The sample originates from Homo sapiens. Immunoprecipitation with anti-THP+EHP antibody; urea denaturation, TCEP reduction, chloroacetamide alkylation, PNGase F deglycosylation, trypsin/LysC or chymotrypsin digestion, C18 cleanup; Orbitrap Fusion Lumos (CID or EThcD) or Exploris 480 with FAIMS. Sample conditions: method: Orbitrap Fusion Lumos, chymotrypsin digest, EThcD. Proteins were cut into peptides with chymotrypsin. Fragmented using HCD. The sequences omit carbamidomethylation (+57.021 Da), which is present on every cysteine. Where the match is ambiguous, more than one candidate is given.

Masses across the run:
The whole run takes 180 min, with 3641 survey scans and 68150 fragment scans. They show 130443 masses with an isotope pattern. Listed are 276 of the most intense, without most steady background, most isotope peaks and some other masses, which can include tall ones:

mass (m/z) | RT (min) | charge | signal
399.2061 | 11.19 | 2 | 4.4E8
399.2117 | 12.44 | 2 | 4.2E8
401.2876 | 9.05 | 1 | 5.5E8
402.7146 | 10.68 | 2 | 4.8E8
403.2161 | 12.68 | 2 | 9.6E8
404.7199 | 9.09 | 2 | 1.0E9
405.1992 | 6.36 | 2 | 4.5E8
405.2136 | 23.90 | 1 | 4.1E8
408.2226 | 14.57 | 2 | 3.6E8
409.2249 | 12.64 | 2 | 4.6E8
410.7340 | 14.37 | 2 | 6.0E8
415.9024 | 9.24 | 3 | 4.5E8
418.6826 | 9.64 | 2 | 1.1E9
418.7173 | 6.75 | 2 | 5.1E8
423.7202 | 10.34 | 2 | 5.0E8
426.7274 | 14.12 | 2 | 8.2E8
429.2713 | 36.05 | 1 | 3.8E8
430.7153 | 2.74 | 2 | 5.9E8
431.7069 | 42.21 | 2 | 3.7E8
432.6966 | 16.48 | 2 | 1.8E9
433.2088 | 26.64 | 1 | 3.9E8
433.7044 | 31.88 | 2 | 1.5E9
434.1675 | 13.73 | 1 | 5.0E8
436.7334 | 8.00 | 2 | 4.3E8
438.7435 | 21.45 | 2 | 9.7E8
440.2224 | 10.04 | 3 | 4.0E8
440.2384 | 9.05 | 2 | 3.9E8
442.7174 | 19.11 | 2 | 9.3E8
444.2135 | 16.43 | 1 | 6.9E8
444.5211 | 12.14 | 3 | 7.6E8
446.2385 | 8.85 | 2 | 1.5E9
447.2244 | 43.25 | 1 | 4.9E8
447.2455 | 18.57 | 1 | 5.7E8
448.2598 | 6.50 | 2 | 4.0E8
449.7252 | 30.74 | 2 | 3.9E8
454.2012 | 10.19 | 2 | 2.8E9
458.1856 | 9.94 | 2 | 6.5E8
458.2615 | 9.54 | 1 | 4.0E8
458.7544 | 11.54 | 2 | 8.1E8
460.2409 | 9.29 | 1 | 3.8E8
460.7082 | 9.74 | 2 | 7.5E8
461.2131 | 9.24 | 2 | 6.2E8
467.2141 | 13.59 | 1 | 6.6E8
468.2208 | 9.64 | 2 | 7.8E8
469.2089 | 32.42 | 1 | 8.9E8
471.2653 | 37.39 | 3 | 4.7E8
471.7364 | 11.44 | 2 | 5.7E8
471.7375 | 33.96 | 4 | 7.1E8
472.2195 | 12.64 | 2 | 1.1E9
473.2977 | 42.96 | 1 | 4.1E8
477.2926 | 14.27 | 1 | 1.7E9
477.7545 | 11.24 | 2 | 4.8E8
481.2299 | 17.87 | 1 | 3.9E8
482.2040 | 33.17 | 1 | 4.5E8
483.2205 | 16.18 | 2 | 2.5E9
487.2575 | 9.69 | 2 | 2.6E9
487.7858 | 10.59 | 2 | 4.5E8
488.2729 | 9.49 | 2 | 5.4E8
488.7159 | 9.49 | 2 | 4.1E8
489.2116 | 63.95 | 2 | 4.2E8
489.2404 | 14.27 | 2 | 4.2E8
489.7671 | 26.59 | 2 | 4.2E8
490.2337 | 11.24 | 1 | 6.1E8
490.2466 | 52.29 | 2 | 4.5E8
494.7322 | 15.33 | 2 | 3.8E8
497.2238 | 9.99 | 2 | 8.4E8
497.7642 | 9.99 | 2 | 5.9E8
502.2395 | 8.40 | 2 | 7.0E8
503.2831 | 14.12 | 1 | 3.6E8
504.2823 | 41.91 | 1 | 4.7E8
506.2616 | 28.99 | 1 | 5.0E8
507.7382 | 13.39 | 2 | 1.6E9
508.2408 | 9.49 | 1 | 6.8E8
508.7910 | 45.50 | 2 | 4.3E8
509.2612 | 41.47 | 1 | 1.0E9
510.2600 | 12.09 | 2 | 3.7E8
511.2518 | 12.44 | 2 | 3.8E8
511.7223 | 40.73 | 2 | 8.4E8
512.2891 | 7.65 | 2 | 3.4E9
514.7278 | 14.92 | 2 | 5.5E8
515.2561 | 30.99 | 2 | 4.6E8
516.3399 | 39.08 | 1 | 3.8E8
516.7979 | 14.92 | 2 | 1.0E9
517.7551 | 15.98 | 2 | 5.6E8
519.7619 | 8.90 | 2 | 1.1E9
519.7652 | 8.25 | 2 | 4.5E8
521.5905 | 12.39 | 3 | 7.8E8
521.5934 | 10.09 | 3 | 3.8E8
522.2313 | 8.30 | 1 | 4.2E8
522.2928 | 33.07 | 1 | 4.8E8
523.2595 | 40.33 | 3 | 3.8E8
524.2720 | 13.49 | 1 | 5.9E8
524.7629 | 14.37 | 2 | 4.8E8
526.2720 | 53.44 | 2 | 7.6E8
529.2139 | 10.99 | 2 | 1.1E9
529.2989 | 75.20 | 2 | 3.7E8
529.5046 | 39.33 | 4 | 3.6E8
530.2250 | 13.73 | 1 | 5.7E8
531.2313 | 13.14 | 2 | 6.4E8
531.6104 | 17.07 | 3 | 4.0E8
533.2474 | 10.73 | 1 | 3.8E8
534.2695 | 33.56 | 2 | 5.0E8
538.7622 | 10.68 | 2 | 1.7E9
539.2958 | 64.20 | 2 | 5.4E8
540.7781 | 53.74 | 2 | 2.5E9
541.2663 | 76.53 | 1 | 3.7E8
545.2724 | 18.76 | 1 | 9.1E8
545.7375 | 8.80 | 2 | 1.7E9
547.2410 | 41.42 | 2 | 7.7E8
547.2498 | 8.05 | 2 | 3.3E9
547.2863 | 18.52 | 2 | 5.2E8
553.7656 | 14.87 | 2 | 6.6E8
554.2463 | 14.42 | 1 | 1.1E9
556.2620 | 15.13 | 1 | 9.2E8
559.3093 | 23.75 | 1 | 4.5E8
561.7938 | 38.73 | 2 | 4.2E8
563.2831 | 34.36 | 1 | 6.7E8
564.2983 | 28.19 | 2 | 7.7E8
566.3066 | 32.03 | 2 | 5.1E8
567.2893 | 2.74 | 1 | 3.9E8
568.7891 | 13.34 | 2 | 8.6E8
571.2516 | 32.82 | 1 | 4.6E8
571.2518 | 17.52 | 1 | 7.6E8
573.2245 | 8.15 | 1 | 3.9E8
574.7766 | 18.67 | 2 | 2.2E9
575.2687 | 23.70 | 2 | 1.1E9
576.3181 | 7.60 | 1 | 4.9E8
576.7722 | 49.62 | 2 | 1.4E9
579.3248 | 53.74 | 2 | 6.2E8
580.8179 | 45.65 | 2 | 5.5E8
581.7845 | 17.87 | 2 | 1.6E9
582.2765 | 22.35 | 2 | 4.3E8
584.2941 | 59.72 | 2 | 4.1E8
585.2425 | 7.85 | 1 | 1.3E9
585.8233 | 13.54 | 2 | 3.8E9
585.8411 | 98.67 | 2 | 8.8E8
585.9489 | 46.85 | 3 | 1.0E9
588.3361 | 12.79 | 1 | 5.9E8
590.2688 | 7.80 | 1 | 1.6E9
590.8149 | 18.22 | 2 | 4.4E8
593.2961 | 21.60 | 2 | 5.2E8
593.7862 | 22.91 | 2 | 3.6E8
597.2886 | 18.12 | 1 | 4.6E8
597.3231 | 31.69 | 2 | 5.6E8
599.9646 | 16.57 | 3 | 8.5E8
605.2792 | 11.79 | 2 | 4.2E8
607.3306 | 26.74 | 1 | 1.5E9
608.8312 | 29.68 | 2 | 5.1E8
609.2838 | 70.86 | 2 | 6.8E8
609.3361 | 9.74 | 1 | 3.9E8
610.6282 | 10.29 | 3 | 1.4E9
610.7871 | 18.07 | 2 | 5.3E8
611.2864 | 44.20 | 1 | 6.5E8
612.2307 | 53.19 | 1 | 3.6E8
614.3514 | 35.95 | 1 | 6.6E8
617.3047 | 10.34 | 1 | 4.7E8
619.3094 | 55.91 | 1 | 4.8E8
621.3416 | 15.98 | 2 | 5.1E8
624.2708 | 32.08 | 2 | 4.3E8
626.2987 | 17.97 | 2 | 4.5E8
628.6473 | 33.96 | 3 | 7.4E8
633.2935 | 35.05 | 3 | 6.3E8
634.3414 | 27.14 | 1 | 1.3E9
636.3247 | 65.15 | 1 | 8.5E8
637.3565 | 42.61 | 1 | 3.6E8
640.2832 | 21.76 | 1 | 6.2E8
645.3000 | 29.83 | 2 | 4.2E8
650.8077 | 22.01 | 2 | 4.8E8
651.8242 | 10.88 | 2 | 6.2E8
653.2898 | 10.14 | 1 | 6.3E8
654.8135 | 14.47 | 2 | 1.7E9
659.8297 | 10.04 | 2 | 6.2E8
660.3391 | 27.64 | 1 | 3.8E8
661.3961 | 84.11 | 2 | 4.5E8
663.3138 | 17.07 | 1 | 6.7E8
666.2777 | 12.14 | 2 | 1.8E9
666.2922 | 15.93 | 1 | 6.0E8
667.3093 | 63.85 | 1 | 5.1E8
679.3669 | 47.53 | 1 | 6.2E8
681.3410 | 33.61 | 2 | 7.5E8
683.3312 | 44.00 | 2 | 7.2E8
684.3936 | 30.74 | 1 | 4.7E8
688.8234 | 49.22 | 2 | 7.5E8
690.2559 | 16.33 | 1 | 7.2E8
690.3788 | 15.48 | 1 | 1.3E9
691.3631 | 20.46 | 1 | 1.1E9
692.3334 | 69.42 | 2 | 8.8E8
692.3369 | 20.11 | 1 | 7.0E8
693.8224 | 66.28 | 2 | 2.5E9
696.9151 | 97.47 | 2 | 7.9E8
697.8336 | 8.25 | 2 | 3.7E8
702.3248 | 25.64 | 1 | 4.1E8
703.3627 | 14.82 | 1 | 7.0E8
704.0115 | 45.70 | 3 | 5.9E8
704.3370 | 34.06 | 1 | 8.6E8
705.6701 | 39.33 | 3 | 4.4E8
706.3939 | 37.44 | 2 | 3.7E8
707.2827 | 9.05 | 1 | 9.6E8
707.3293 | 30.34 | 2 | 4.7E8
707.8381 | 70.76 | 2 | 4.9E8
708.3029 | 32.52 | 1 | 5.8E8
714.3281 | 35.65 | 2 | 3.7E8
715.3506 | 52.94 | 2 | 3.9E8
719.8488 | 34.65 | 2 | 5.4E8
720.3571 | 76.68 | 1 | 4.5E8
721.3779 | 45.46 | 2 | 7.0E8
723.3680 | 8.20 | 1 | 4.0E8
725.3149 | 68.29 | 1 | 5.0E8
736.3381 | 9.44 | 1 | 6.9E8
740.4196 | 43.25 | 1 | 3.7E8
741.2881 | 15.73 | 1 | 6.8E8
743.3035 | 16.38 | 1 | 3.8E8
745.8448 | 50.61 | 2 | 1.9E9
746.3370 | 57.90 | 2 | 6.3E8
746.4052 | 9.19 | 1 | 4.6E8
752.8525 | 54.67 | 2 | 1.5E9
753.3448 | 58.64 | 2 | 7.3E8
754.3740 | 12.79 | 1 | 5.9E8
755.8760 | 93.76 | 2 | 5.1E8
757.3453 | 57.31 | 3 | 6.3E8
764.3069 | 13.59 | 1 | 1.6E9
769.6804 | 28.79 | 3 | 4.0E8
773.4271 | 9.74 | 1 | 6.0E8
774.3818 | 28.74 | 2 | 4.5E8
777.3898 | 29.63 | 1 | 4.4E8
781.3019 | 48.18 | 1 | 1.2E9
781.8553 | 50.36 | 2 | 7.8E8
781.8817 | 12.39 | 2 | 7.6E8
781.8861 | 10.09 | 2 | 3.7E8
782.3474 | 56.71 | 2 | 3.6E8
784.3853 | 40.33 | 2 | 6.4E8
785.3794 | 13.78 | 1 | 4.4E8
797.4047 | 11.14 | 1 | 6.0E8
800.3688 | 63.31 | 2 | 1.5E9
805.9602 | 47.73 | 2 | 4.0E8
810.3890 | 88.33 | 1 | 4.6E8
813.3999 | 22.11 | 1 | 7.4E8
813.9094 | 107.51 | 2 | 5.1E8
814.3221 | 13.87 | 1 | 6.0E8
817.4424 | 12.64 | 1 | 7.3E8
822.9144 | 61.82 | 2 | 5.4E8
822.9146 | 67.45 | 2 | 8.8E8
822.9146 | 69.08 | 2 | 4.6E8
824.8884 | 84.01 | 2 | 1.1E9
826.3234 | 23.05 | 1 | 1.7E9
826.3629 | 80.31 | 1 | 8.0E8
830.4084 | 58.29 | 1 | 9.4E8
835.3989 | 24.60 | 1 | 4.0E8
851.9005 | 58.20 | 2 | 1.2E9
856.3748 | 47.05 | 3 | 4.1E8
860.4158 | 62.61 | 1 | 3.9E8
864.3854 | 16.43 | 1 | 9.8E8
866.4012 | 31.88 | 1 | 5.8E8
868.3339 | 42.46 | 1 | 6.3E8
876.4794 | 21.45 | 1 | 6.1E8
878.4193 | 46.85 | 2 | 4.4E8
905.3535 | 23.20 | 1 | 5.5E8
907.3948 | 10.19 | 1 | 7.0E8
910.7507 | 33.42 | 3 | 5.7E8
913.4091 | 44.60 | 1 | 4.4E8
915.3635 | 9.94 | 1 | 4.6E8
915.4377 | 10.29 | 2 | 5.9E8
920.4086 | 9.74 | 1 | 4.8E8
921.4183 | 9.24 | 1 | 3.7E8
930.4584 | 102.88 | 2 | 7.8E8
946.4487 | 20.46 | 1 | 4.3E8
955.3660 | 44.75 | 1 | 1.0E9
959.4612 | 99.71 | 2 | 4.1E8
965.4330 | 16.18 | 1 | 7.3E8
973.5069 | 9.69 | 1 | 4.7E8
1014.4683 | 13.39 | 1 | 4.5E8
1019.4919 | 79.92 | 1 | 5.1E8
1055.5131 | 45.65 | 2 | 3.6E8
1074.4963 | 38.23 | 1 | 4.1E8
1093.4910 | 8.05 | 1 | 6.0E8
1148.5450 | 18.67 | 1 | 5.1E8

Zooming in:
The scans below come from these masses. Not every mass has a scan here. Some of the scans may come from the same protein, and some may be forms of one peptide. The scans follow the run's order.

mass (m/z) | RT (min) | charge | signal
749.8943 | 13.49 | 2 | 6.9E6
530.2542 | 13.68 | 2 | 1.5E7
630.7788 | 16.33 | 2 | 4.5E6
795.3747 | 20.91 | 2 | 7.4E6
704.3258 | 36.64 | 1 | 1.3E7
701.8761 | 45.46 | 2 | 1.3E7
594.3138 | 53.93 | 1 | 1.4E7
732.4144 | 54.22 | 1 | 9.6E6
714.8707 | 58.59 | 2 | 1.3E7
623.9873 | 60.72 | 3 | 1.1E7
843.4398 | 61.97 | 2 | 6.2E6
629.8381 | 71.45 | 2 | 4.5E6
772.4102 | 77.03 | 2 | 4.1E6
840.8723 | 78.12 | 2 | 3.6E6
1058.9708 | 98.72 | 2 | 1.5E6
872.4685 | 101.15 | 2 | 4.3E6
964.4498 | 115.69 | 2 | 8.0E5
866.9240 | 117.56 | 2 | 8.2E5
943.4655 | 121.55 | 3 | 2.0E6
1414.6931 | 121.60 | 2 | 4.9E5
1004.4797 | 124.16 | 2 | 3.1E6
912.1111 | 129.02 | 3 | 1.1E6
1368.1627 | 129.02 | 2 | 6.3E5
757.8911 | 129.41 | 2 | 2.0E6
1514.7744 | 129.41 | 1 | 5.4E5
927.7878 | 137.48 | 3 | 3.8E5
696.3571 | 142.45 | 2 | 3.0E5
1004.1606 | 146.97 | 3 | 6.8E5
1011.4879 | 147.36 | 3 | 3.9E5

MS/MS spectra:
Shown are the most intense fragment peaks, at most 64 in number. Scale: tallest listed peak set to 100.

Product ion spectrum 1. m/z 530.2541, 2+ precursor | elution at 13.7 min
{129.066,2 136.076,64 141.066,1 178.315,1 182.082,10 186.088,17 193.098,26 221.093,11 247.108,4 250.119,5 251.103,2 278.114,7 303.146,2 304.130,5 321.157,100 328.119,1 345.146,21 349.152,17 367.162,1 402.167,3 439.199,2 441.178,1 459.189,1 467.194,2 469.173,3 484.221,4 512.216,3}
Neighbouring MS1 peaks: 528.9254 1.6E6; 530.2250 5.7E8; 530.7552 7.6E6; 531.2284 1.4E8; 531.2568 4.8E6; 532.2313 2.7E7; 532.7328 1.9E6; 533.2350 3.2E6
What it could be:
#1 SLLTGEGGYY	85%
Identified fragments: y1 +Y at 182.08, y2 +Y at 345.15, y3 +G at 402.17, y4 +G at 459.19, y4-H2O at 441.18, internal-GGY at 278.11, Imm-Y at 136.08

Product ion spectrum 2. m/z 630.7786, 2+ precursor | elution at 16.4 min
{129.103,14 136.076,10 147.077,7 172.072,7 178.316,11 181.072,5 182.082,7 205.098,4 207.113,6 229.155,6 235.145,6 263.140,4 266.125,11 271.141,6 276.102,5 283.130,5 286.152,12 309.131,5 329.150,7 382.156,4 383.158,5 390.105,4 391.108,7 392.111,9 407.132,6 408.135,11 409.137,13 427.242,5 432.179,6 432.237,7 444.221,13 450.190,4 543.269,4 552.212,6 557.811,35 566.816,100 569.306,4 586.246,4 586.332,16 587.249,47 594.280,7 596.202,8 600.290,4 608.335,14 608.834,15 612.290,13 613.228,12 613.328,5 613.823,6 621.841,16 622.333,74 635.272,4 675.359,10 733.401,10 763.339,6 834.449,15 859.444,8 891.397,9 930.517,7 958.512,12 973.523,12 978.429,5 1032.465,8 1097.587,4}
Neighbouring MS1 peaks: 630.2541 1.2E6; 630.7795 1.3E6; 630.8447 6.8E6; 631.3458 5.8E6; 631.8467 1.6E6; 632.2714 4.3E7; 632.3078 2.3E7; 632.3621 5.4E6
What it could be:
#1 SFDREQQSTY	90%
Identified fragments: y1 +Y at 182.08, y2 +T at 283.13, b6 at 763.34, b7 +Q at 891.40, b8 +S at 978.43, a2 at 207.11, Imm-Y at 136.08

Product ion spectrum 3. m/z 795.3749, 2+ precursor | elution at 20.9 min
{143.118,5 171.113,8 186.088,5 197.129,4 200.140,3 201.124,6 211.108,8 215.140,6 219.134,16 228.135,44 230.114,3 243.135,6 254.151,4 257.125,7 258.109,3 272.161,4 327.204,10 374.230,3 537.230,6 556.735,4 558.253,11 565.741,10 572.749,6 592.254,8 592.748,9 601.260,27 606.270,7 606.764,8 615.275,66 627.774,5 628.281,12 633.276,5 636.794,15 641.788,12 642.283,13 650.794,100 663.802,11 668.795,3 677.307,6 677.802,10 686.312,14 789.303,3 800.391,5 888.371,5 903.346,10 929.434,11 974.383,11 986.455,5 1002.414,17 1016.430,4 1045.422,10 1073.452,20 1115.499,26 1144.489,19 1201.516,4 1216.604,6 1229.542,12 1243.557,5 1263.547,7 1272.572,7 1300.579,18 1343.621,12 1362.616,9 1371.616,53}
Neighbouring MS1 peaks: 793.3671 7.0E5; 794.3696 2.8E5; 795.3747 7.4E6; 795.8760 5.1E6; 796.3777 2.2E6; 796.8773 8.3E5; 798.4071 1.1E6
What it could be:
#1 VQVSDRDEGENAAVT	99%
Identified fragments: y2 +VT at 219.13, y12 at 1263.55, y13 +V at 1362.62, b2 +VQ at 228.14, b3 +V at 327.20, b7 at 800.39, b8 +E at 929.43, b9 +G at 986.46, b10 +E at 1115.50, b10²⁺ at 558.25, b11 +N at 1229.54, b11²⁺ at 615.28, b12 +A at 1300.58, b12²⁺ at 650.79, b13 +A at 1371.62, b13²⁺ at 686.31, y2-H2O at 201.12, y3-H2O at 272.16, b2-NH3 at 211.11, b11-H2O²⁺ at 606.27, b11-NH3²⁺ at 606.76, b12-H2O²⁺ at 641.79, b12-NH3²⁺ at 642.28, b13-H2O²⁺ at 677.31, b13-NH3²⁺ at 677.80, a2 at 200.14, a13 at 1343.62, internal-AV-CO at 143.12, internal-AV at 171.11, internal-NA at 186.09, internal-NAA at 257.13

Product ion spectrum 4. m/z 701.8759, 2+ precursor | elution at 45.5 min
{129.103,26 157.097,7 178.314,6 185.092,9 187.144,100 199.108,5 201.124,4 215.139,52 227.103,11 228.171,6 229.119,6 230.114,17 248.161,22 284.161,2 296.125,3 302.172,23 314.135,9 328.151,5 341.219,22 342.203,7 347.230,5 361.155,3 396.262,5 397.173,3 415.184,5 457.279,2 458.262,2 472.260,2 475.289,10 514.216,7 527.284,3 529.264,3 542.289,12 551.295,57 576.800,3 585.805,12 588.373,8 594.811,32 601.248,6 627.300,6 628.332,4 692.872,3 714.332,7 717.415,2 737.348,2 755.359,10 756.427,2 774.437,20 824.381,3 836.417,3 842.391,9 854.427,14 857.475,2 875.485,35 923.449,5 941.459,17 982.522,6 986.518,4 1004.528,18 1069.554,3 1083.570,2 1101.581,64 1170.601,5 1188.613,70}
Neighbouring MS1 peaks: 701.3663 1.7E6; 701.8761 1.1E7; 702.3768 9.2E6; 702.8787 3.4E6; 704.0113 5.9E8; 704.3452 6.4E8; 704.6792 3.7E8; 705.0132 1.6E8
What it could be:
#1 TISPETGEIQVKT	99%
Identified fragments: y2 +KT at 248.16, y3 +V at 347.23, y4 +Q at 475.29, y5 +I at 588.37, y6 +E at 717.42, y7 +G at 774.44, y8 +T at 875.49, y9 +E at 1004.53, y10 +P at 1101.58, y10²⁺ at 551.30, y11 +S at 1188.61, y11²⁺ at 594.81, b2 +TI at 215.14, b3 +S at 302.17, y4-H2O at 457.28, y4-NH3 at 458.26, y7-H2O at 756.43, y8-H2O at 857.48, y9-H2O at 986.52, y10-H2O at 1083.57, y10-H2O²⁺ at 542.29, y11-H2O at 1170.60, y11-H2O²⁺ at 585.81, b3-H2O at 284.16, a2 at 187.14, precursor-H2O²⁺ at 692.87, internal-SP-CO at 157.10, internal-SP at 185.09, internal-PE-CO at 199.11, internal-IS at 201.12, internal-PE at 227.10, internal-VK at 228.17, internal-SPE-H2O at 296.13, internal-SPE at 314.14, internal-PET at 328.15, internal-IQV at 341.22, internal-SPET at 415.18, internal-PETGE at 514.22, internal-PETGEI at 627.30

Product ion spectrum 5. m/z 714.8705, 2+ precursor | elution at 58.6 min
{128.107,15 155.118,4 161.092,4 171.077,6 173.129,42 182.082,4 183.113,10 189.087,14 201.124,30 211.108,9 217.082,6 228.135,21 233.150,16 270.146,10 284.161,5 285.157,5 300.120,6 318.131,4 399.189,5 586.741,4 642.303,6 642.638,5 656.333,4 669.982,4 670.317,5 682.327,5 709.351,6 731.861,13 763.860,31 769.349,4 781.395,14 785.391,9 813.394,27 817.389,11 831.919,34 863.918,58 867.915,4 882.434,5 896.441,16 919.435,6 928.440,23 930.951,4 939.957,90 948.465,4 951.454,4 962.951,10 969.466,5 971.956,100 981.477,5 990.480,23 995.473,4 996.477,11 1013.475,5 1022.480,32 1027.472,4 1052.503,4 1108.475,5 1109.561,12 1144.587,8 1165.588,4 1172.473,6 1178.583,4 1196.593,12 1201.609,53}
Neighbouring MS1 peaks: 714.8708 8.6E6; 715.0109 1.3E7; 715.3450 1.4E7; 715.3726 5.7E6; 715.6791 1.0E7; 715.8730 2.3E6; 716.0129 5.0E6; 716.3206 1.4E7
What it could be:
#1 VQGPVDREDLSTL	99%
Identified fragments: y2 +TL at 233.15, y8 at 948.47, y10 +PV at 1144.59, y11 +G at 1201.61, b2 +VQ at 228.14, b3 +G at 285.16, b9 at 996.48, b10 +L at 1109.56, b11 +S at 1196.59, y12-H2O²⁺ at 656.33, b2-NH3 at 211.11, b11-H2O at 1178.58

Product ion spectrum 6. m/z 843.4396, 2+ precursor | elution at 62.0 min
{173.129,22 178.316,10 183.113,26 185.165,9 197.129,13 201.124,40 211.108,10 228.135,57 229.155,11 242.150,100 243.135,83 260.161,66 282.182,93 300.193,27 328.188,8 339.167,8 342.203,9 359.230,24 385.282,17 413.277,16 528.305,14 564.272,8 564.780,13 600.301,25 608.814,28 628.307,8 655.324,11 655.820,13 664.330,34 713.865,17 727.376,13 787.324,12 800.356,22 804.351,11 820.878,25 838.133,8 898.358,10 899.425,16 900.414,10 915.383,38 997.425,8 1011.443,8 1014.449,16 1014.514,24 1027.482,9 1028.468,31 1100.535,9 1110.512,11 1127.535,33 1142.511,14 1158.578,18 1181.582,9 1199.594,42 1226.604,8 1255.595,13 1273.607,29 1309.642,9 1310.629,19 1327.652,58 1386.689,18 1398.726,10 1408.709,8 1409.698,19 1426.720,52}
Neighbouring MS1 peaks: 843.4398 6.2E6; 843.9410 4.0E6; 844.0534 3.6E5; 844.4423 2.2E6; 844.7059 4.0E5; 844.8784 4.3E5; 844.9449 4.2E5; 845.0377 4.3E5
What it could be:
#1 VTVIDGDKGENAQVQL	99%
Identified fragments: y2 +QL at 260.16, y3 +V at 359.23, y11 at 1158.58, y12 +D at 1273.61, y13 +I at 1386.69, b2 +VT at 201.12, b3 +V at 300.19, b4 +I at 413.28, b5 +D at 528.31, b10 at 1014.51, b11²⁺ +N at 564.78, b12 +A at 1199.59, b12²⁺ at 600.30, b13 +Q at 1327.65, b13²⁺ at 664.33, b14 +V at 1426.72, b14²⁺ at 713.87, y2-H2O at 242.15, y2-NH3 at 243.14, y3-NH3 at 342.20, y12-H2O at 1255.60, y12-H2O²⁺ at 628.31, b2-H2O at 183.11, b3-H2O at 282.18, b12-H2O at 1181.58, b13-H2O at 1309.64, b13-NH3 at 1310.63, b13-H2O²⁺ at 655.32, b13-NH3²⁺ at 655.82, b14-H2O at 1408.71, b14-NH3 at 1409.70, a2 at 173.13, a4 at 385.28, a14 at 1398.73, internal-QV at 228.14, internal-VID at 328.19

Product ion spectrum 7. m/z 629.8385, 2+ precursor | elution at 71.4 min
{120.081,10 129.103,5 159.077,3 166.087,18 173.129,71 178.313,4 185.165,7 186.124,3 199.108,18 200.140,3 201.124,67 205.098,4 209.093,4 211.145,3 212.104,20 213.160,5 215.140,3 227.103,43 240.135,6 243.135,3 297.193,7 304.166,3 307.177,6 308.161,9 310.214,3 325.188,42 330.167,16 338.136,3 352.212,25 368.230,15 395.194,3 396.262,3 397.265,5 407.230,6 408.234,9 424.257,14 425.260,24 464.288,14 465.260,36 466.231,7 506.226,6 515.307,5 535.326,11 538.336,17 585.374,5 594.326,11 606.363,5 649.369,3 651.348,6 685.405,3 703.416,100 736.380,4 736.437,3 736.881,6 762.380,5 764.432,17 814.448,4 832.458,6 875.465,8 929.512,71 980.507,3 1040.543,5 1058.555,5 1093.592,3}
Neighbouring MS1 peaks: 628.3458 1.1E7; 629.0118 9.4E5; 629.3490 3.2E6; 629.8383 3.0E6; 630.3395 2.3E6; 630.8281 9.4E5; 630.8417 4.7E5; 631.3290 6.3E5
What it could be:
#1 SLEPEPAAKGLF	99%
Identified fragments: y1 +F at 166.09, y4 +KGL at 464.29, y5 +A at 535.33, y6 +A at 606.36, y7 +P at 703.42, y7²⁺ at 352.21, y8 +E at 832.46, y9 +P at 929.51, y9²⁺ at 465.26, y10 +E at 1058.56, b2 +SL at 201.12, b3 +E at 330.17, b10 at 980.51, b11 +L at 1093.59, y8-H2O at 814.45, y10-H2O at 1040.54, a2 at 173.13, internal-KG at 186.12, internal-EP-CO at 199.11, internal-AK at 200.14, internal-EP-H2O at 209.09, internal-LE-CO at 215.14, internal-EP at 227.10, internal-PAA at 240.14, internal-LE at 243.14, internal-PAAK at 368.23, internal-PEPA at 395.19, internal-PEPAA at 466.23, internal-PAAKGL at 538.34, internal-PEPAAK at 594.33, Imm-F at 120.08

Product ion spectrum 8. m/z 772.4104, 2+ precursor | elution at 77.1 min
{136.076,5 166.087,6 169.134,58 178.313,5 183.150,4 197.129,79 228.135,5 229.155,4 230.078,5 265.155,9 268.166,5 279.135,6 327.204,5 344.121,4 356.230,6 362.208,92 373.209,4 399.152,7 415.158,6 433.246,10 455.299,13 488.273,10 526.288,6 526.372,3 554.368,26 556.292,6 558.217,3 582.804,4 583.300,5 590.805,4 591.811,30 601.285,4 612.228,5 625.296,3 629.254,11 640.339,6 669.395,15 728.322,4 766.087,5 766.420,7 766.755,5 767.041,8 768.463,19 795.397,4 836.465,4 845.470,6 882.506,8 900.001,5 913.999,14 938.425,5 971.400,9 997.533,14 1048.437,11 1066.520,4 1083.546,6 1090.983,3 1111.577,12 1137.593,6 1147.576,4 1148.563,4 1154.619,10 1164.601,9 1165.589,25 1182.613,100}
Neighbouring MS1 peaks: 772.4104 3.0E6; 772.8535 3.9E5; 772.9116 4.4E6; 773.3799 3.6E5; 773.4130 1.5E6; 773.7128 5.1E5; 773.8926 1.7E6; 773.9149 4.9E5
What it could be:
#1 KVQVVDVNDNAPVF	99%
Identified fragments: y1 +F at 166.09, y2 +V at 265.16, y3 +P at 362.21, y4 +A at 433.25, b3 +KVQ at 356.23, b4 +V at 455.30, b5 +V at 554.37, b6 +D at 669.40, b7 +V at 768.46, b8 +N at 882.51, b9 +D at 997.53, b10 +N at 1111.58, b10²⁺ at 556.29, b11 +A at 1182.61, b11²⁺ at 591.81, b12²⁺ +P at 640.34, b11-H2O at 1164.60, b11-NH3 at 1165.59, b11-H2O²⁺ at 582.80, b11-NH3²⁺ at 583.30, a5 at 526.37, a11 at 1154.62, internal-PV-CO at 169.13, internal-PV at 197.13, internal-VQ at 228.14, internal-ND at 230.08, internal-APV at 268.17, internal-VQV at 327.20, internal-NDN at 344.12, internal-NDNA at 415.16

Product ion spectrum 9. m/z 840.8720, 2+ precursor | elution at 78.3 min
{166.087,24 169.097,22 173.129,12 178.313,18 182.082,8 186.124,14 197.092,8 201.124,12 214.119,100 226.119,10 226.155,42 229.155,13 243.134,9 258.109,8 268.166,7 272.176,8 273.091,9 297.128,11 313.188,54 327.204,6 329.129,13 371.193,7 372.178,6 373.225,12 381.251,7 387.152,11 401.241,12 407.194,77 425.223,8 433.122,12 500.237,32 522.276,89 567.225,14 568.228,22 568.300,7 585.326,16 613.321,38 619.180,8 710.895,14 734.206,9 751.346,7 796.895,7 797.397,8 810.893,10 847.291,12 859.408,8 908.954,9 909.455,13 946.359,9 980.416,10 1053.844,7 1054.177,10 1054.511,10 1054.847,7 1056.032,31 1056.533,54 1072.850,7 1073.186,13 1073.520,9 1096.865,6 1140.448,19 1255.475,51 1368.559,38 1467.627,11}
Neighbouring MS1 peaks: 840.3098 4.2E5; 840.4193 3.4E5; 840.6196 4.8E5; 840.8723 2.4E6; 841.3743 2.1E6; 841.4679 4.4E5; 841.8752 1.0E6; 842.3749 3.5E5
What it could be:
#1 VNVLDCNDNDPKFM	99%
Identified fragments: y2 +FM at 297.13, y3 +K at 425.22, y4 +P at 522.28, y6 +ND at 751.35, y8 +ND at 980.42, y9 +C at 1140.45, y10 +D at 1255.48, y11 +L at 1368.56, y12 +V at 1467.63, b2 +VN at 214.12, b3 +V at 313.19, b2-NH3 at 197.09, a2 at 186.12, internal-NVL at 327.20, internal-PKF at 373.23

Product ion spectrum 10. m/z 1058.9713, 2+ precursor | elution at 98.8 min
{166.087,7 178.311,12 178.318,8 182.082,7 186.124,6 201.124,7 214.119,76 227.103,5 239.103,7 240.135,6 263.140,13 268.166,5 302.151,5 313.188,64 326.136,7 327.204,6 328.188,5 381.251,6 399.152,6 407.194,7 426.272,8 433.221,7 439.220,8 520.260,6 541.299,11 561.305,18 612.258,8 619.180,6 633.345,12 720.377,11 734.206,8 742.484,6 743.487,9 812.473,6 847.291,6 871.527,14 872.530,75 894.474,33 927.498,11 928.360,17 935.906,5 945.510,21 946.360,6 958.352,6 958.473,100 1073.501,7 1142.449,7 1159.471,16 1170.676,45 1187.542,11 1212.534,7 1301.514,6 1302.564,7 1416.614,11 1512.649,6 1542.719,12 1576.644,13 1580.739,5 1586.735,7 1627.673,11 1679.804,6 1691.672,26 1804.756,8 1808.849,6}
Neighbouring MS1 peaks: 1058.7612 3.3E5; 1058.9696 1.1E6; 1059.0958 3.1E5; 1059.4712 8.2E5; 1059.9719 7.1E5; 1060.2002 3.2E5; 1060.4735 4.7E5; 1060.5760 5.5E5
Against scan 9, the neutral mass is about 436.20 Da heavier. Recurring here: scan 9's b2 and b3. Moved by the same mass: scan 9's y4 to 958.47 (y8 here), y6 to 1187.54 (y10 here), y8 to 1416.61 (y12 here), y9 to 1576.64 (y13 here), y10 to 1691.67 (y14 here).
What it could be:
#1 VNVLDCNDNDPKFM[+15.9949]LSGY	99%
Identified fragments: y1 +Y at 182.08, y2 +G at 239.10, y3 +S at 326.14, y4 +L at 439.22, y8 at 958.47, y9 +D at 1073.50, y10 +N at 1187.54, y11 +D at 1302.56, y12 +N at 1416.61, y13 +C at 1576.64, y14 +D at 1691.67, y15 +L at 1804.76, b2 +VN at 214.12, b3 +V at 313.19, b4 +L at 426.27, b5 +D at 541.30, b10 at 1159.47, y8-CH4SO at 894.47, y13-CH4SO at 1512.65, y14-CH4SO at 1627.67, b10-NH3 at 1142.45, a2 at 186.12, internal-LS at 201.12, internal-NVL at 327.20, internal-VLD at 328.19, internal-PKFM[+15.9949] at 520.26, internal-PKFM[+15.9949]L at 633.35, internal-PKFM[+15.9949]LS at 720.38

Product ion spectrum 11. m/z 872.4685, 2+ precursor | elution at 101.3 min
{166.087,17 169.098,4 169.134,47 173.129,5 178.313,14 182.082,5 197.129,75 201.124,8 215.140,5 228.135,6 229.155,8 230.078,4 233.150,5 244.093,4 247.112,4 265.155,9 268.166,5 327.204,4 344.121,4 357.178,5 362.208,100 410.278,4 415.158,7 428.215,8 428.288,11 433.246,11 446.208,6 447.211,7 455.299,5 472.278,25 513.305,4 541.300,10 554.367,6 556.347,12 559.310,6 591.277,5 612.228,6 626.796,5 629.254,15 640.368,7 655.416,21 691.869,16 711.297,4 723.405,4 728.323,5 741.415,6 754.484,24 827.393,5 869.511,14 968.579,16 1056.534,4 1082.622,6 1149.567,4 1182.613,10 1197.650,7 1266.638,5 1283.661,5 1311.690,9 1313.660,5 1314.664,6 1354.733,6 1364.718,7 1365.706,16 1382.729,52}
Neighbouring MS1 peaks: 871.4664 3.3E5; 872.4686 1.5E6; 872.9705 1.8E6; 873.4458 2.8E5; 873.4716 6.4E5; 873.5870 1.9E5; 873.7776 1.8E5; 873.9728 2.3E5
Relative to scan 8, the neutral mass is about 200.12 Da heavier. Shared peaks include scan 8's y1, y2, y3 and y4. Shifted by that mass: scan 8's b3 to 556.35 (b5 here), b4 to 655.42 (b6 here), b5 to 754.48 (b7 here), b6 to 869.51 (b8 here), b7 to 968.58 (b9 here).
What it could be:
#1 SLKVQVVDVNDNAPVF	99%
Identified fragments: y1 +F at 166.09, y2 +V at 265.16, y3 +P at 362.21, y4 +A at 433.25, b2 +SL at 201.12, b4 +KV at 428.29, b5 +Q at 556.35, b6 +V at 655.42, b7 +V at 754.48, b8 +D at 869.51, b9 +V at 968.58, b10 +N at 1082.62, b11 +D at 1197.65, b12 +N at 1311.69, b13 +A at 1382.73, b13²⁺ at 691.87, b4-H2O at 410.28, b13-H2O at 1364.72, b13-NH3 at 1365.71, a2 at 173.13, a13 at 1354.73, internal-AP at 169.10, internal-PV-CO at 169.13, internal-PV at 197.13, internal-VQ at 228.14, internal-ND at 230.08, internal-APV at 268.17, internal-VQV at 327.20, internal-NDN at 344.12, internal-NDNA at 415.16, internal-VDVN at 428.22, internal-KVQV at 455.30

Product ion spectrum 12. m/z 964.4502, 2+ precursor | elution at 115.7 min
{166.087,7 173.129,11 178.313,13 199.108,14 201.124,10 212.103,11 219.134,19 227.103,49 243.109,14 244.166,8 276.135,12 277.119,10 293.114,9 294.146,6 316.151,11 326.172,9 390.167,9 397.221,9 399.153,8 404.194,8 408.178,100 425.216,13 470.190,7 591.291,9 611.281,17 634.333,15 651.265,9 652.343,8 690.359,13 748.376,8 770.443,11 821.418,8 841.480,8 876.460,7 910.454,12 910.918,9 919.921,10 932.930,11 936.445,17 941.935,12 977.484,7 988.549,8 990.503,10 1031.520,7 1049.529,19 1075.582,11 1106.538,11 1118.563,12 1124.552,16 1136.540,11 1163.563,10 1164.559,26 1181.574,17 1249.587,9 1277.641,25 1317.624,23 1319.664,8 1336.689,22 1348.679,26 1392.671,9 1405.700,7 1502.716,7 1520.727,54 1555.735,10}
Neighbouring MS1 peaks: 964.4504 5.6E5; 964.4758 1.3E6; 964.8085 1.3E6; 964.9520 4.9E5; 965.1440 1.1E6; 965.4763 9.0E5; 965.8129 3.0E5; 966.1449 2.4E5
What it could be:
#1 GHSLDTPLDIDIAGDPEY	99%
Identified fragments: y3 +PEY at 408.18, y6 +AGD at 651.27, y12 at 1317.62, b6 at 611.28, b8 +PL at 821.42, b9 +D at 936.45, b10 +I at 1049.53, b11 +D at 1164.56, b12 +I at 1277.64, b13 +A at 1348.68, b14 +G at 1405.70, b15 +D at 1520.73, y2-H2O at 293.11, y3-H2O at 390.17, b10-H2O at 1031.52, b15-H2O at 1502.72, internal-SLD at 316.15, internal-PLD at 326.17, internal-GDPE at 399.15
Looks chimeric with: GGPGGVGGLGGPGGFGPGGYPGGIHEVSVNQSL, 3+, precursor 964.47. Ions: b3 at 212.10, y2 at 219.13, b6 at 425.22, b9 at 652.34, b14 at 977.48, b15 at 1124.55, b16 at 1181.57, y13 at 1336.69, b19 at 1392.67, b20 at 1555.74

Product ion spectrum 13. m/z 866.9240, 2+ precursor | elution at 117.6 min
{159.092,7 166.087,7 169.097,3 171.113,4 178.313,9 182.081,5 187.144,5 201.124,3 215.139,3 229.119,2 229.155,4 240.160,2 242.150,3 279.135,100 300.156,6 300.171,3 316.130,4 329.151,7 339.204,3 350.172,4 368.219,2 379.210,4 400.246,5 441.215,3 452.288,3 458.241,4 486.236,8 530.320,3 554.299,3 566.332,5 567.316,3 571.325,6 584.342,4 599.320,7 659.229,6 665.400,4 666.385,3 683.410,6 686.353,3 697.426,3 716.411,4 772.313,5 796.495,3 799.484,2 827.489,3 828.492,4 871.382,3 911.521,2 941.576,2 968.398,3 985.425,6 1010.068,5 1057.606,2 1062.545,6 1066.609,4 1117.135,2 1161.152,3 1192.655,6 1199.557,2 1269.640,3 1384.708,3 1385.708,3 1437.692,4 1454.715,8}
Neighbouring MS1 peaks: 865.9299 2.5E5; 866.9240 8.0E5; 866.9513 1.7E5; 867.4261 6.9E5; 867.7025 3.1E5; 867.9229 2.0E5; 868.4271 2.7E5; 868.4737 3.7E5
What it could be:
#1 VGVTINVLDENDNAPY	99%
Identified fragments: y1 +Y at 182.08, y2 +P at 279.14, y3 +A at 350.17, b6 at 584.34, b7 +V at 683.41, b8 +L at 796.50, b9 +D at 911.52, b12 +END at 1269.64, b14 +NA at 1454.72, b4-H2O at 339.20, b5-H2O at 452.29, b6-H2O at 566.33, b6-NH3 at 567.32, b7-H2O at 665.40, b7-NH3 at 666.39, b14-NH3 at 1437.69, internal-AP at 169.10, internal-TI-CO at 187.14, internal-VT at 201.12, internal-TI at 215.14, internal-LD at 229.12

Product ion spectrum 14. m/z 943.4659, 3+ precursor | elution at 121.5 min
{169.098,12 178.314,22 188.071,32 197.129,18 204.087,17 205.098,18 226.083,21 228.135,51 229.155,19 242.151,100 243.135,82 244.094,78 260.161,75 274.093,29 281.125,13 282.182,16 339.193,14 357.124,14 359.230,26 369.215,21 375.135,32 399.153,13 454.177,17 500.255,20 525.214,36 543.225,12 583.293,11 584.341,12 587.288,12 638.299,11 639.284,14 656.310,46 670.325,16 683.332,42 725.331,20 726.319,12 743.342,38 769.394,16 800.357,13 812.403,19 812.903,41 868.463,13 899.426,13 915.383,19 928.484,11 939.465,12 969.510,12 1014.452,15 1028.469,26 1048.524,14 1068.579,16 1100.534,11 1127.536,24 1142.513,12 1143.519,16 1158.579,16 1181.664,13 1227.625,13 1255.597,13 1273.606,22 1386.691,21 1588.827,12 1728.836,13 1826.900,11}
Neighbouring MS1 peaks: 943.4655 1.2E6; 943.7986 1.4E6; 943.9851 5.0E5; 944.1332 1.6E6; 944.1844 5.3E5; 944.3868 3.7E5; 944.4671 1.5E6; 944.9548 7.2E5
Compared with scan 6, the neutral mass is about 1142.51 Da heavier. The peaks in common include scan 6's y2, y3, y11, y12 and y13.
What it could be:
#1 ENMPALSPVGM[+15.9949]VTVIDGDKGENAQVQL	90%
Identified fragments: y2 +QL at 260.16, y3 +V at 359.23, y11 at 1158.58, y12 +D at 1273.61, y13 +I at 1386.69, y24²⁺ at 1227.63, b2 +EN at 244.09, b3 +M at 375.14, b5 +PA at 543.23, b6 +L at 656.31, b7 +S at 743.34, b9 +PV at 939.47, b11 +GM[+15.9949] at 1143.52, y2-H2O at 242.15, y2-NH3 at 243.14, y9-NH3 at 969.51, y12-H2O at 1255.60, b2-H2O at 226.08, b3-H2O at 357.12, b4-H2O at 454.18, b5-H2O at 525.21, b6-H2O at 638.30, b6-NH3 at 639.28, b7-H2O at 725.33, b7-NH3 at 726.32, b22-NH3²⁺ at 1127.54, internal-PA at 169.10, internal-PV at 197.13, internal-QV at 228.14, internal-PAL at 282.18, internal-PALS at 369.22, internal-PVGM[+15.9949]V at 500.26

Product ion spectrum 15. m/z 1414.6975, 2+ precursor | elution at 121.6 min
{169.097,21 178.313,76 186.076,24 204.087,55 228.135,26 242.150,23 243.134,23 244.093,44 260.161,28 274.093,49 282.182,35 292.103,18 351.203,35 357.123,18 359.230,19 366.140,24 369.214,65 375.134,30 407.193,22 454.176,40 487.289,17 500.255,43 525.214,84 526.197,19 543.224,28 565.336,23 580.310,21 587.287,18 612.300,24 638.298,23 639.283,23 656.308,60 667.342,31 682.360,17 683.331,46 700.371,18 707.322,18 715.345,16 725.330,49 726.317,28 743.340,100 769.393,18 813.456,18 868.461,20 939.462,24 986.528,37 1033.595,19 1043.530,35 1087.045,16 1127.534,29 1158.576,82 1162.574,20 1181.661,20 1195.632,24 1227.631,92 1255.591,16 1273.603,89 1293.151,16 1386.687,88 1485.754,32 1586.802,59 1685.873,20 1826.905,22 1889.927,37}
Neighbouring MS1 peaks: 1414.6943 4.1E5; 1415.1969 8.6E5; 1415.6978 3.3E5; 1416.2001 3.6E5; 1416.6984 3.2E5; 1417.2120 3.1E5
Same neutral mass as scan 14, in a different charge state and at about the same time. Shared peaks include scan 14's b7, b9, y2, y3, y11, y12, y13 and y24²⁺.
What it could be:
#1 ENMPALSPVGM[+15.9949]VTVIDGDKGENAQVQL	99%
Identified fragments: y2 +QL at 260.16, y3 +V at 359.23, y4 +Q at 487.29, y9 at 986.53, y11 +GD at 1158.58, y12 +D at 1273.60, y13 +I at 1386.69, y14 +V at 1485.75, y15 +T at 1586.80, y16 +V at 1685.87, y18 +GM[+15.9949] at 1889.93, y20²⁺ +PV at 1043.53, y21²⁺ +S at 1087.05, y24²⁺ +PAL at 1227.63, y25²⁺ +M at 1293.15, b2 +EN at 244.09, b3 +M at 375.13, b5 +PA at 543.22, b6 +L at 656.31, b7 +S at 743.34, b9 +PV at 939.46, y2-H2O at 242.15, y2-NH3 at 243.13, y12-H2O at 1255.59, y24-CH4SO²⁺ at 1195.63, b3-H2O at 357.12, b4-H2O at 454.18, b5-H2O at 525.21, b5-NH3 at 526.20, b6-H2O at 638.30, b6-NH3 at 639.28, b7-H2O at 725.33, b7-NH3 at 726.32, a7 at 715.35, internal-PA at 169.10, internal-QV at 228.14, internal-PAL at 282.18, internal-PALS at 369.21, internal-PVGM[+15.9949]V at 500.26, internal-PALSPV at 565.34

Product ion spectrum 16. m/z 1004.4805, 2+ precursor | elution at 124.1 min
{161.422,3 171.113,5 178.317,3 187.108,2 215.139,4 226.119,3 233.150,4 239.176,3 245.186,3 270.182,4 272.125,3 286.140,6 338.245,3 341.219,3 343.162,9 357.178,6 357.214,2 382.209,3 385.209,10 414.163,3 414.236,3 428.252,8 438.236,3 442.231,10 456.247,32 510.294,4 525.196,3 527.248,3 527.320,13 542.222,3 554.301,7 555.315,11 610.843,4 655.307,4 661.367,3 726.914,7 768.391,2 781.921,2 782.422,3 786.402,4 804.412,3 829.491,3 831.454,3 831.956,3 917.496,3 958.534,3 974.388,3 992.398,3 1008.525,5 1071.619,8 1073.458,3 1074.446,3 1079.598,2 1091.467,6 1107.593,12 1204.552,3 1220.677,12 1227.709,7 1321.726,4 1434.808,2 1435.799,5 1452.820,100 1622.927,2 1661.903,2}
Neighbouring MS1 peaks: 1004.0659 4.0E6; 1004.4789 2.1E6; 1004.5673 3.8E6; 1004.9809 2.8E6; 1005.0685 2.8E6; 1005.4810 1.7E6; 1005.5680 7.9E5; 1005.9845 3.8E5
What it could be:
#1 SVEQDNGDFVIQN[+0.9840]GTGTIL	85%
Identified fragments: y2 +IL at 245.19, y8 at 804.41, y9 +I at 917.50, b2 +SV at 187.11, b9 at 992.40, b10 +V at 1091.47, b11 +I at 1204.55, y8-H2O at 786.40, b9-H2O at 974.39, b10-H2O at 1073.46, b10-NH3 at 1074.45

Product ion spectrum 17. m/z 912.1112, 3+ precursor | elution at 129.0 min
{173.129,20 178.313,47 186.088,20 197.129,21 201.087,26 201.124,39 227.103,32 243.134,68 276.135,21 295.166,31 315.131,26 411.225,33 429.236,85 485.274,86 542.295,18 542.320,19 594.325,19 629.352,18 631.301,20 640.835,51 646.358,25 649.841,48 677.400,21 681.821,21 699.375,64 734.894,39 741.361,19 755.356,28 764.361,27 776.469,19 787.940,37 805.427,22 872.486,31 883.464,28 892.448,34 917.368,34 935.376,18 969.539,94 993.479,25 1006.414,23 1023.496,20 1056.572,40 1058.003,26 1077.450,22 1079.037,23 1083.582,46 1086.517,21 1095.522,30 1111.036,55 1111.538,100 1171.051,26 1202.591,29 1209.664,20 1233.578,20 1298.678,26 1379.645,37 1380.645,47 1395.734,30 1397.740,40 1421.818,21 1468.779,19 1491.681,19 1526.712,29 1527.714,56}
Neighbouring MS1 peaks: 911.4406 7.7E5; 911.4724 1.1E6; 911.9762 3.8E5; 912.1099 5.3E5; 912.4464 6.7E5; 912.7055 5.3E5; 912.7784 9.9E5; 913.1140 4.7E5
What it could be:
#1 TPQTRLGETVSQVAAEDFDSGVNAEL	90%
Identified fragments: b8 at 883.46, b10 +TV at 1083.58, b10²⁺ at 542.30, b12 +SQ at 1298.68, b12²⁺ at 649.84, b13 +V at 1397.74, b13²⁺ at 699.38, b14 +A at 1468.78, b14²⁺ at 734.89, b17²⁺ +AED at 892.45, b19²⁺ +FD at 1023.50, b21²⁺ +SG at 1095.52, y2-H2O at 243.13, b12-H2O²⁺ at 640.84, b20-H2O²⁺ at 1058.00, b21-H2O²⁺ at 1086.52, internal-NAE at 315.13

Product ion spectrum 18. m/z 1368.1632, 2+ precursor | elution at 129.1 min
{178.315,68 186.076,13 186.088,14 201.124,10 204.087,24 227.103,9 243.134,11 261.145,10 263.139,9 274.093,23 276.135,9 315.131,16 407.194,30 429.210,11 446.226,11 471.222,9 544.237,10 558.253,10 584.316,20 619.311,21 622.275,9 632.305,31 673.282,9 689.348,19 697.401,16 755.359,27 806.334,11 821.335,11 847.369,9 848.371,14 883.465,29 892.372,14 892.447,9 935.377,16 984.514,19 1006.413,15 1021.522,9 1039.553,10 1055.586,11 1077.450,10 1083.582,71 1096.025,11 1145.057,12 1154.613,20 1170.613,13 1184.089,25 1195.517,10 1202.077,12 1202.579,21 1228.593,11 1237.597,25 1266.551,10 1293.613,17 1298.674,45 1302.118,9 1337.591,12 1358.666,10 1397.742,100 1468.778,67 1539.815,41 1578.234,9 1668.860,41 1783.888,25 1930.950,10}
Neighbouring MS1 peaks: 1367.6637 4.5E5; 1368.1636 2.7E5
What it could be:
#1 TPQTRLGETVSQVAAEDFDSGVNAEL at M+1	99%
Identified fragments: y2 +EL at 261.15, y4 +NA at 446.23, y7 +SGV at 689.35, y11 at 1195.52, y12 +A at 1266.55, y13 +A at 1337.59, b5 at 584.32, b6 +L at 697.40, b8 +GE at 883.47, b9 +T at 984.51, b10 +V at 1083.58, b11 +S at 1170.61, b12 +Q at 1298.67, b13 +V at 1397.74, b14 +A at 1468.78, b15 +A at 1539.82, b16 +E at 1668.86, b17 +D at 1783.89, b17²⁺ at 892.45, b18 +F at 1930.95, b22²⁺ at 1145.06, b23²⁺ +N at 1202.08, b24²⁺ +A at 1237.60, b25²⁺ +E at 1302.12, y2-H2O at 243.13, b24-H2O²⁺ at 1228.59, b25-NH3²⁺ at 1293.61, a10 at 1055.59, precursor-H2O²⁺ at 1358.67, internal-NA at 186.09, internal-TV at 201.12, internal-NAE at 315.13, b23²⁺+i at 1202.58

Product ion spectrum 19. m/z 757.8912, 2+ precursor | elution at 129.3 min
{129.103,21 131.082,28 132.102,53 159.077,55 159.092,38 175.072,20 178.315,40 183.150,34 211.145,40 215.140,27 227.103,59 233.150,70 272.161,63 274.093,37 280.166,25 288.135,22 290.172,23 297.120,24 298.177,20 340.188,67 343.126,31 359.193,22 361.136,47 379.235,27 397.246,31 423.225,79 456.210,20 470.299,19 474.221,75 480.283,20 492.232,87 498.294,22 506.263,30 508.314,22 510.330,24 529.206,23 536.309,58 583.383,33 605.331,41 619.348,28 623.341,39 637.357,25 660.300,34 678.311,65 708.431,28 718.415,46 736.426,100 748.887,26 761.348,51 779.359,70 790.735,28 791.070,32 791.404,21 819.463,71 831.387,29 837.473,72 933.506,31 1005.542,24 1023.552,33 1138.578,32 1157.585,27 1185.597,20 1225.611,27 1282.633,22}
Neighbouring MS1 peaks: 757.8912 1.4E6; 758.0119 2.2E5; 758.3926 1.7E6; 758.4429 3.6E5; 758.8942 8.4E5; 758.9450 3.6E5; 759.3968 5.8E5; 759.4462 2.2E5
What it could be:
#1 LPEPVTVTWN[+0.9840]SGTL	98%
Identified fragments: y1 +L at 132.10, y2 +T at 233.15, y3 +G at 290.17, y5 +N[+0.9840]S at 492.23, y6 +W at 678.31, y7 +T at 779.36, b2 +LP at 211.15, b3 +E at 340.19, b5 +PV at 536.31, b6 +T at 637.36, b7 +V at 736.43, b8 +T at 837.47, b9 +W at 1023.55, b10 +N[+0.9840] at 1138.58, b11 +S at 1225.61, b12 +G at 1282.63, y2-H2O at 215.14, y3-H2O at 272.16, y4-H2O at 359.19, y5-H2O at 474.22, y6-H2O at 660.30, y7-H2O at 761.35, y11-H2O at 1157.59, b6-H2O at 619.35, b7-H2O at 718.42, b8-H2O at 819.46, b9-H2O at 1005.54, a2 at 183.15, a5 at 508.31, a7 at 708.43, precursor-H2O²⁺ at 748.89, internal-GT-CO at 131.08, internal-GT at 159.08, internal-PE at 227.10, internal-PVT-H2O at 280.17, internal-TW at 288.14, internal-PVT at 298.18, internal-N[+0.9840]SGT at 361.14, internal-PVTV at 397.25, internal-PEPV at 423.23, internal-PVTVT at 498.29, internal-PEPVTV at 623.34, Imm-W at 159.09

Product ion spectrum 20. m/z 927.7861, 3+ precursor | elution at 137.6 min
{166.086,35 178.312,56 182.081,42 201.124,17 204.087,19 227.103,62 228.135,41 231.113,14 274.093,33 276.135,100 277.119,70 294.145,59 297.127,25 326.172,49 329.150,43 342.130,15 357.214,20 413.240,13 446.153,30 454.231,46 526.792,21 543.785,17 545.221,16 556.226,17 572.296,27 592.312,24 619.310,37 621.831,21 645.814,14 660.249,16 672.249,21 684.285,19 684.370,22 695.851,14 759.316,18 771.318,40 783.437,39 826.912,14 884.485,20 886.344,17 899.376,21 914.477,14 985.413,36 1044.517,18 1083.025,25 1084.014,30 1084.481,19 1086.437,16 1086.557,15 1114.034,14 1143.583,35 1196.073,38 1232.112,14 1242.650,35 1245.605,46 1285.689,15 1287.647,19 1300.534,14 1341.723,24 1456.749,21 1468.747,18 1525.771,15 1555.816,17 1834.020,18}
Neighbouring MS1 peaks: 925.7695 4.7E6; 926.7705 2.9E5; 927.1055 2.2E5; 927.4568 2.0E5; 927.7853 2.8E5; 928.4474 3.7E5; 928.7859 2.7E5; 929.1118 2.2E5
What it could be: not identified

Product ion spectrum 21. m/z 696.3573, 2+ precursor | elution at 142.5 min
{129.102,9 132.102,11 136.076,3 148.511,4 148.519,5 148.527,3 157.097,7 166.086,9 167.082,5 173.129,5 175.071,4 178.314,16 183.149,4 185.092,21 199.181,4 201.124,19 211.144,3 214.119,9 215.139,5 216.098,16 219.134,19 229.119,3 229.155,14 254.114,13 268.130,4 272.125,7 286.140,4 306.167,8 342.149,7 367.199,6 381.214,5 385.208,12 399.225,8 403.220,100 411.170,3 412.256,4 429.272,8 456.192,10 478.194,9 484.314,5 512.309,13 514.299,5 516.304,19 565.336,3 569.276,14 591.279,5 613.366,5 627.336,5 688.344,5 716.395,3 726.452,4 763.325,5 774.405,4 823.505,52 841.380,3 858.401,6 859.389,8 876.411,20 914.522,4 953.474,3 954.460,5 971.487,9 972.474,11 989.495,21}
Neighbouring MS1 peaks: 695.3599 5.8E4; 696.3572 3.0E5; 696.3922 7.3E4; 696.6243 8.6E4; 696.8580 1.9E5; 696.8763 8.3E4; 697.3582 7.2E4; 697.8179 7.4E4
What it could be:
#1 TNFDPSTLLPSSL	99%
Identified fragments: y1 +L at 132.10, y2 +S at 219.13, y3 +S at 306.17, y4 +P at 403.22, y5 +L at 516.30, y9 at 914.52, b2 +TN at 216.10, b4 +FD at 478.19, b7 +PST at 763.33, b8 +L at 876.41, b9 +L at 989.50, y2-H2O at 201.12, y4-H2O at 385.21, b8-H2O at 858.40, b8-NH3 at 859.39, b9-H2O at 971.49, b9-NH3 at 972.47, internal-PS-CO at 157.10, internal-PS-H2O at 167.08, internal-SS at 175.07, internal-LP-CO at 183.15, internal-PS at 185.09, internal-LP at 211.14, internal-TL at 215.14, internal-PSS-H2O at 254.11, internal-PST-H2O at 268.13, internal-PSS at 272.13, internal-PST at 286.14, internal-PSTL at 399.23, internal-PSTLL at 512.31

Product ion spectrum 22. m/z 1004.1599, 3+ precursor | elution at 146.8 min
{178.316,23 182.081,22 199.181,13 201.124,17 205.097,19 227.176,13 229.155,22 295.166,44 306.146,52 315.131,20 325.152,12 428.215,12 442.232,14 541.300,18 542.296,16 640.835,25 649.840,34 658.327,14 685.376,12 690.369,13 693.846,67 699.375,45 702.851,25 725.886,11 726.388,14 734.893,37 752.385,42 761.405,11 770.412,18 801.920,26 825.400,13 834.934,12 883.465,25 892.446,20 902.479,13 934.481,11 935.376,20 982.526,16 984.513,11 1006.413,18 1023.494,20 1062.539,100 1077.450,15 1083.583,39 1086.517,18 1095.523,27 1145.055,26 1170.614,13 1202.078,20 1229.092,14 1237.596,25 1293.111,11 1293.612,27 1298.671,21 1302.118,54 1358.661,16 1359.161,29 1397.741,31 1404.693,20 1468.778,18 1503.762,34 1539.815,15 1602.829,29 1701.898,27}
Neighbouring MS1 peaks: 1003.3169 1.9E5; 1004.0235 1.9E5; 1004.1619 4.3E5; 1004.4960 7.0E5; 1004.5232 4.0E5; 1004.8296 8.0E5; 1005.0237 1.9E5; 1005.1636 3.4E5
Relative to scan 17, the neutral mass is about 276.15 Da heavier. The peaks in common include that scan's b12²⁺, b13, b13²⁺, b14, b14²⁺, b17²⁺, b19²⁺ and b21²⁺.
What it could be:
#1 TPQTRLGETVSQVAAEDFDSGVNAELIY	99%
Identified fragments: y1 +Y at 182.08, y2 +I at 295.17, b4 at 428.22, b8 at 883.47, b8²⁺ at 442.23, b9 +T at 984.51, b10 +V at 1083.58, b10²⁺ at 542.30, b11 +S at 1170.61, b12 +Q at 1298.67, b12²⁺ at 649.84, b13 +V at 1397.74, b13²⁺ at 699.38, b14 +A at 1468.78, b14²⁺ at 734.89, b15 +A at 1539.82, b15²⁺ at 770.41, b16²⁺ +E at 834.93, b17²⁺ +D at 892.45, b19²⁺ +FD at 1023.49, b21²⁺ +SG at 1095.52, b22²⁺ +V at 1145.06, b23²⁺ +N at 1202.08, b24²⁺ +A at 1237.60, b25²⁺ +E at 1302.12, b26²⁺ +L at 1358.66, b12-H2O²⁺ at 640.84, b13-H2O²⁺ at 690.37, b14-H2O²⁺ at 725.89, b15-H2O²⁺ at 761.41, b21-H2O²⁺ at 1086.52, b24-NH3²⁺ at 1229.09, b25-H2O²⁺ at 1293.11, b25-NH3²⁺ at 1293.61, internal-LI-CO at 199.18, internal-TV at 201.12, internal-LI at 227.18, internal-NAE at 315.13, b14-H2O²⁺+i at 726.39, b26²⁺+i at 1359.16

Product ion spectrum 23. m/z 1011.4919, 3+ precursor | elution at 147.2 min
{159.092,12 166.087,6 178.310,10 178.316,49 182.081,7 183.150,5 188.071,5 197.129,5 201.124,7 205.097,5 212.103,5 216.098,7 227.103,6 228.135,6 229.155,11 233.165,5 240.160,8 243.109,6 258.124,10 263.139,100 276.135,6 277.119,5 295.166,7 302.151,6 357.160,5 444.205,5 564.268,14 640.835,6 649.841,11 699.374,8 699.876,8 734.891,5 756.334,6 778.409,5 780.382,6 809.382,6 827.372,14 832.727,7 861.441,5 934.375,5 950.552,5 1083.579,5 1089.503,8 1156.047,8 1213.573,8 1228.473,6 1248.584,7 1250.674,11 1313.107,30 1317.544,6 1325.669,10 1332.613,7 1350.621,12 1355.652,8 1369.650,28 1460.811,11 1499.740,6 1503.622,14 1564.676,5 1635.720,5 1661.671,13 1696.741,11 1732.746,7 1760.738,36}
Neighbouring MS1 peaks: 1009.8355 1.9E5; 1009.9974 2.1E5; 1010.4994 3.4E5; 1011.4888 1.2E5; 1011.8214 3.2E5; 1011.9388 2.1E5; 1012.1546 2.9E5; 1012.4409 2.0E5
What it could be:
#1 TPQTRLGETVSQVAAEDFDSGVNAELIY and a sodium ion in place of a proton (+21.982 Da), position not fixed by the fragments	40%
Identified fragments: y1 +Y at 182.08, y2 +I at 295.17, y14 at 1564.68, y15 +A at 1635.72, b10 at 1083.58, b12²⁺ +SQ at 649.84, b13²⁺ +V at 699.37, b14²⁺ +A at 734.89, b22²⁺ at 1156.05, b24²⁺ +NA at 1248.58, b25²⁺ +E at 1313.11, b26²⁺ +L at 1369.65, y8-NH3 at 861.44, b12-H2O²⁺ at 640.84, b13²⁺+i at 699.88

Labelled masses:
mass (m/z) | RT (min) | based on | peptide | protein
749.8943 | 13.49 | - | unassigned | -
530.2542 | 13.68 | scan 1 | SLLTGEGGYY | -
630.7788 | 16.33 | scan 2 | SFDREQQSTY | PCDH1
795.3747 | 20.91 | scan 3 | VQVSDRDEGENAAVT | PCDH1
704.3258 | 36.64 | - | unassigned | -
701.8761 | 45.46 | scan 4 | TISPETGEIQVKT | PCDH1
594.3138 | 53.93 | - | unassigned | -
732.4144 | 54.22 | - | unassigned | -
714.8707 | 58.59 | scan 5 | VQGPVDREDLSTL | PCDH1
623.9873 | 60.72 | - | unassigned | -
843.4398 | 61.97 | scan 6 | VTVIDGDKGENAQVQL | PCDH1
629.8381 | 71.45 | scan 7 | SLEPEPAAKGLF | PCDH1
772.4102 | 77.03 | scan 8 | KVQVVDVNDNAPVF | PCDH1
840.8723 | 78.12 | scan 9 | VNVLDCNDNDPKFM | PCDH1
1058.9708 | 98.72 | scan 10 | VNVLDCNDNDPKFM[+15.9949]LSGY | PCDH1
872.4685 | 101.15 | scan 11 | SLKVQVVDVNDNAPVF | PCDH1
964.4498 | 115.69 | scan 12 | GHSLDTPLDIDIAGDPEY | PCDH1
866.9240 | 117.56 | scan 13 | VGVTINVLDENDNAPY | PCDH1
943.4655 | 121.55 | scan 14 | ENMPALSPVGM[+15.9949]VTVIDGDKGENAQVQL | PCDH1
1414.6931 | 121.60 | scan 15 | ENMPALSPVGM[+15.9949]VTVIDGDKGENAQVQL | PCDH1
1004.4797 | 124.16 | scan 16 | SVEQDNGDFVIQN[+0.9840]GTGTIL | PCDH1
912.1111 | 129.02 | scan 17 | TPQTRLGETVSQVAAEDFDSGVNAEL | PCDH1
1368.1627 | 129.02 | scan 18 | TPQTRLGETVSQVAAEDFDSGVNAEL at M+1 | PCDH1
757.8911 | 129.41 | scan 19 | LPEPVTVTWN[+0.9840]SGTL | -
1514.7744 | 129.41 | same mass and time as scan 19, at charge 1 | LPEPVTVTWN[+0.9840]SGTL | -
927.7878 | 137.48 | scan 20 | unassigned | -
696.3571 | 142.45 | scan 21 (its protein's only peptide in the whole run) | TNFDPSTLLPSSL | CA1 (rests on one peptide)
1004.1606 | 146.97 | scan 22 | TPQTRLGETVSQVAAEDFDSGVNAELIY | PCDH1
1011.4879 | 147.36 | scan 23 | TPQTRLGETVSQVAAEDFDSGVNAELIY with a sodium ion in place of a proton (+21.982 Da) (unlocalised) (only a guess) | PCDH1, if the peptide is right

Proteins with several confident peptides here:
- Scans 2, 3, 4, 5, 6, 7, 8, 9, 10, 11, 12, 13, 14, 15, 16, 17, 18 and 22: 16 peptides of Protocadherin-1 (PCDH1, Q08174). These scans cover residues 341-353, 417-431, 491-506, 544-568, 600-617, 623-668, 672-681, 699-714, 727-754 and 827-844 of its 1060 residues. Scan 23 may belong here too.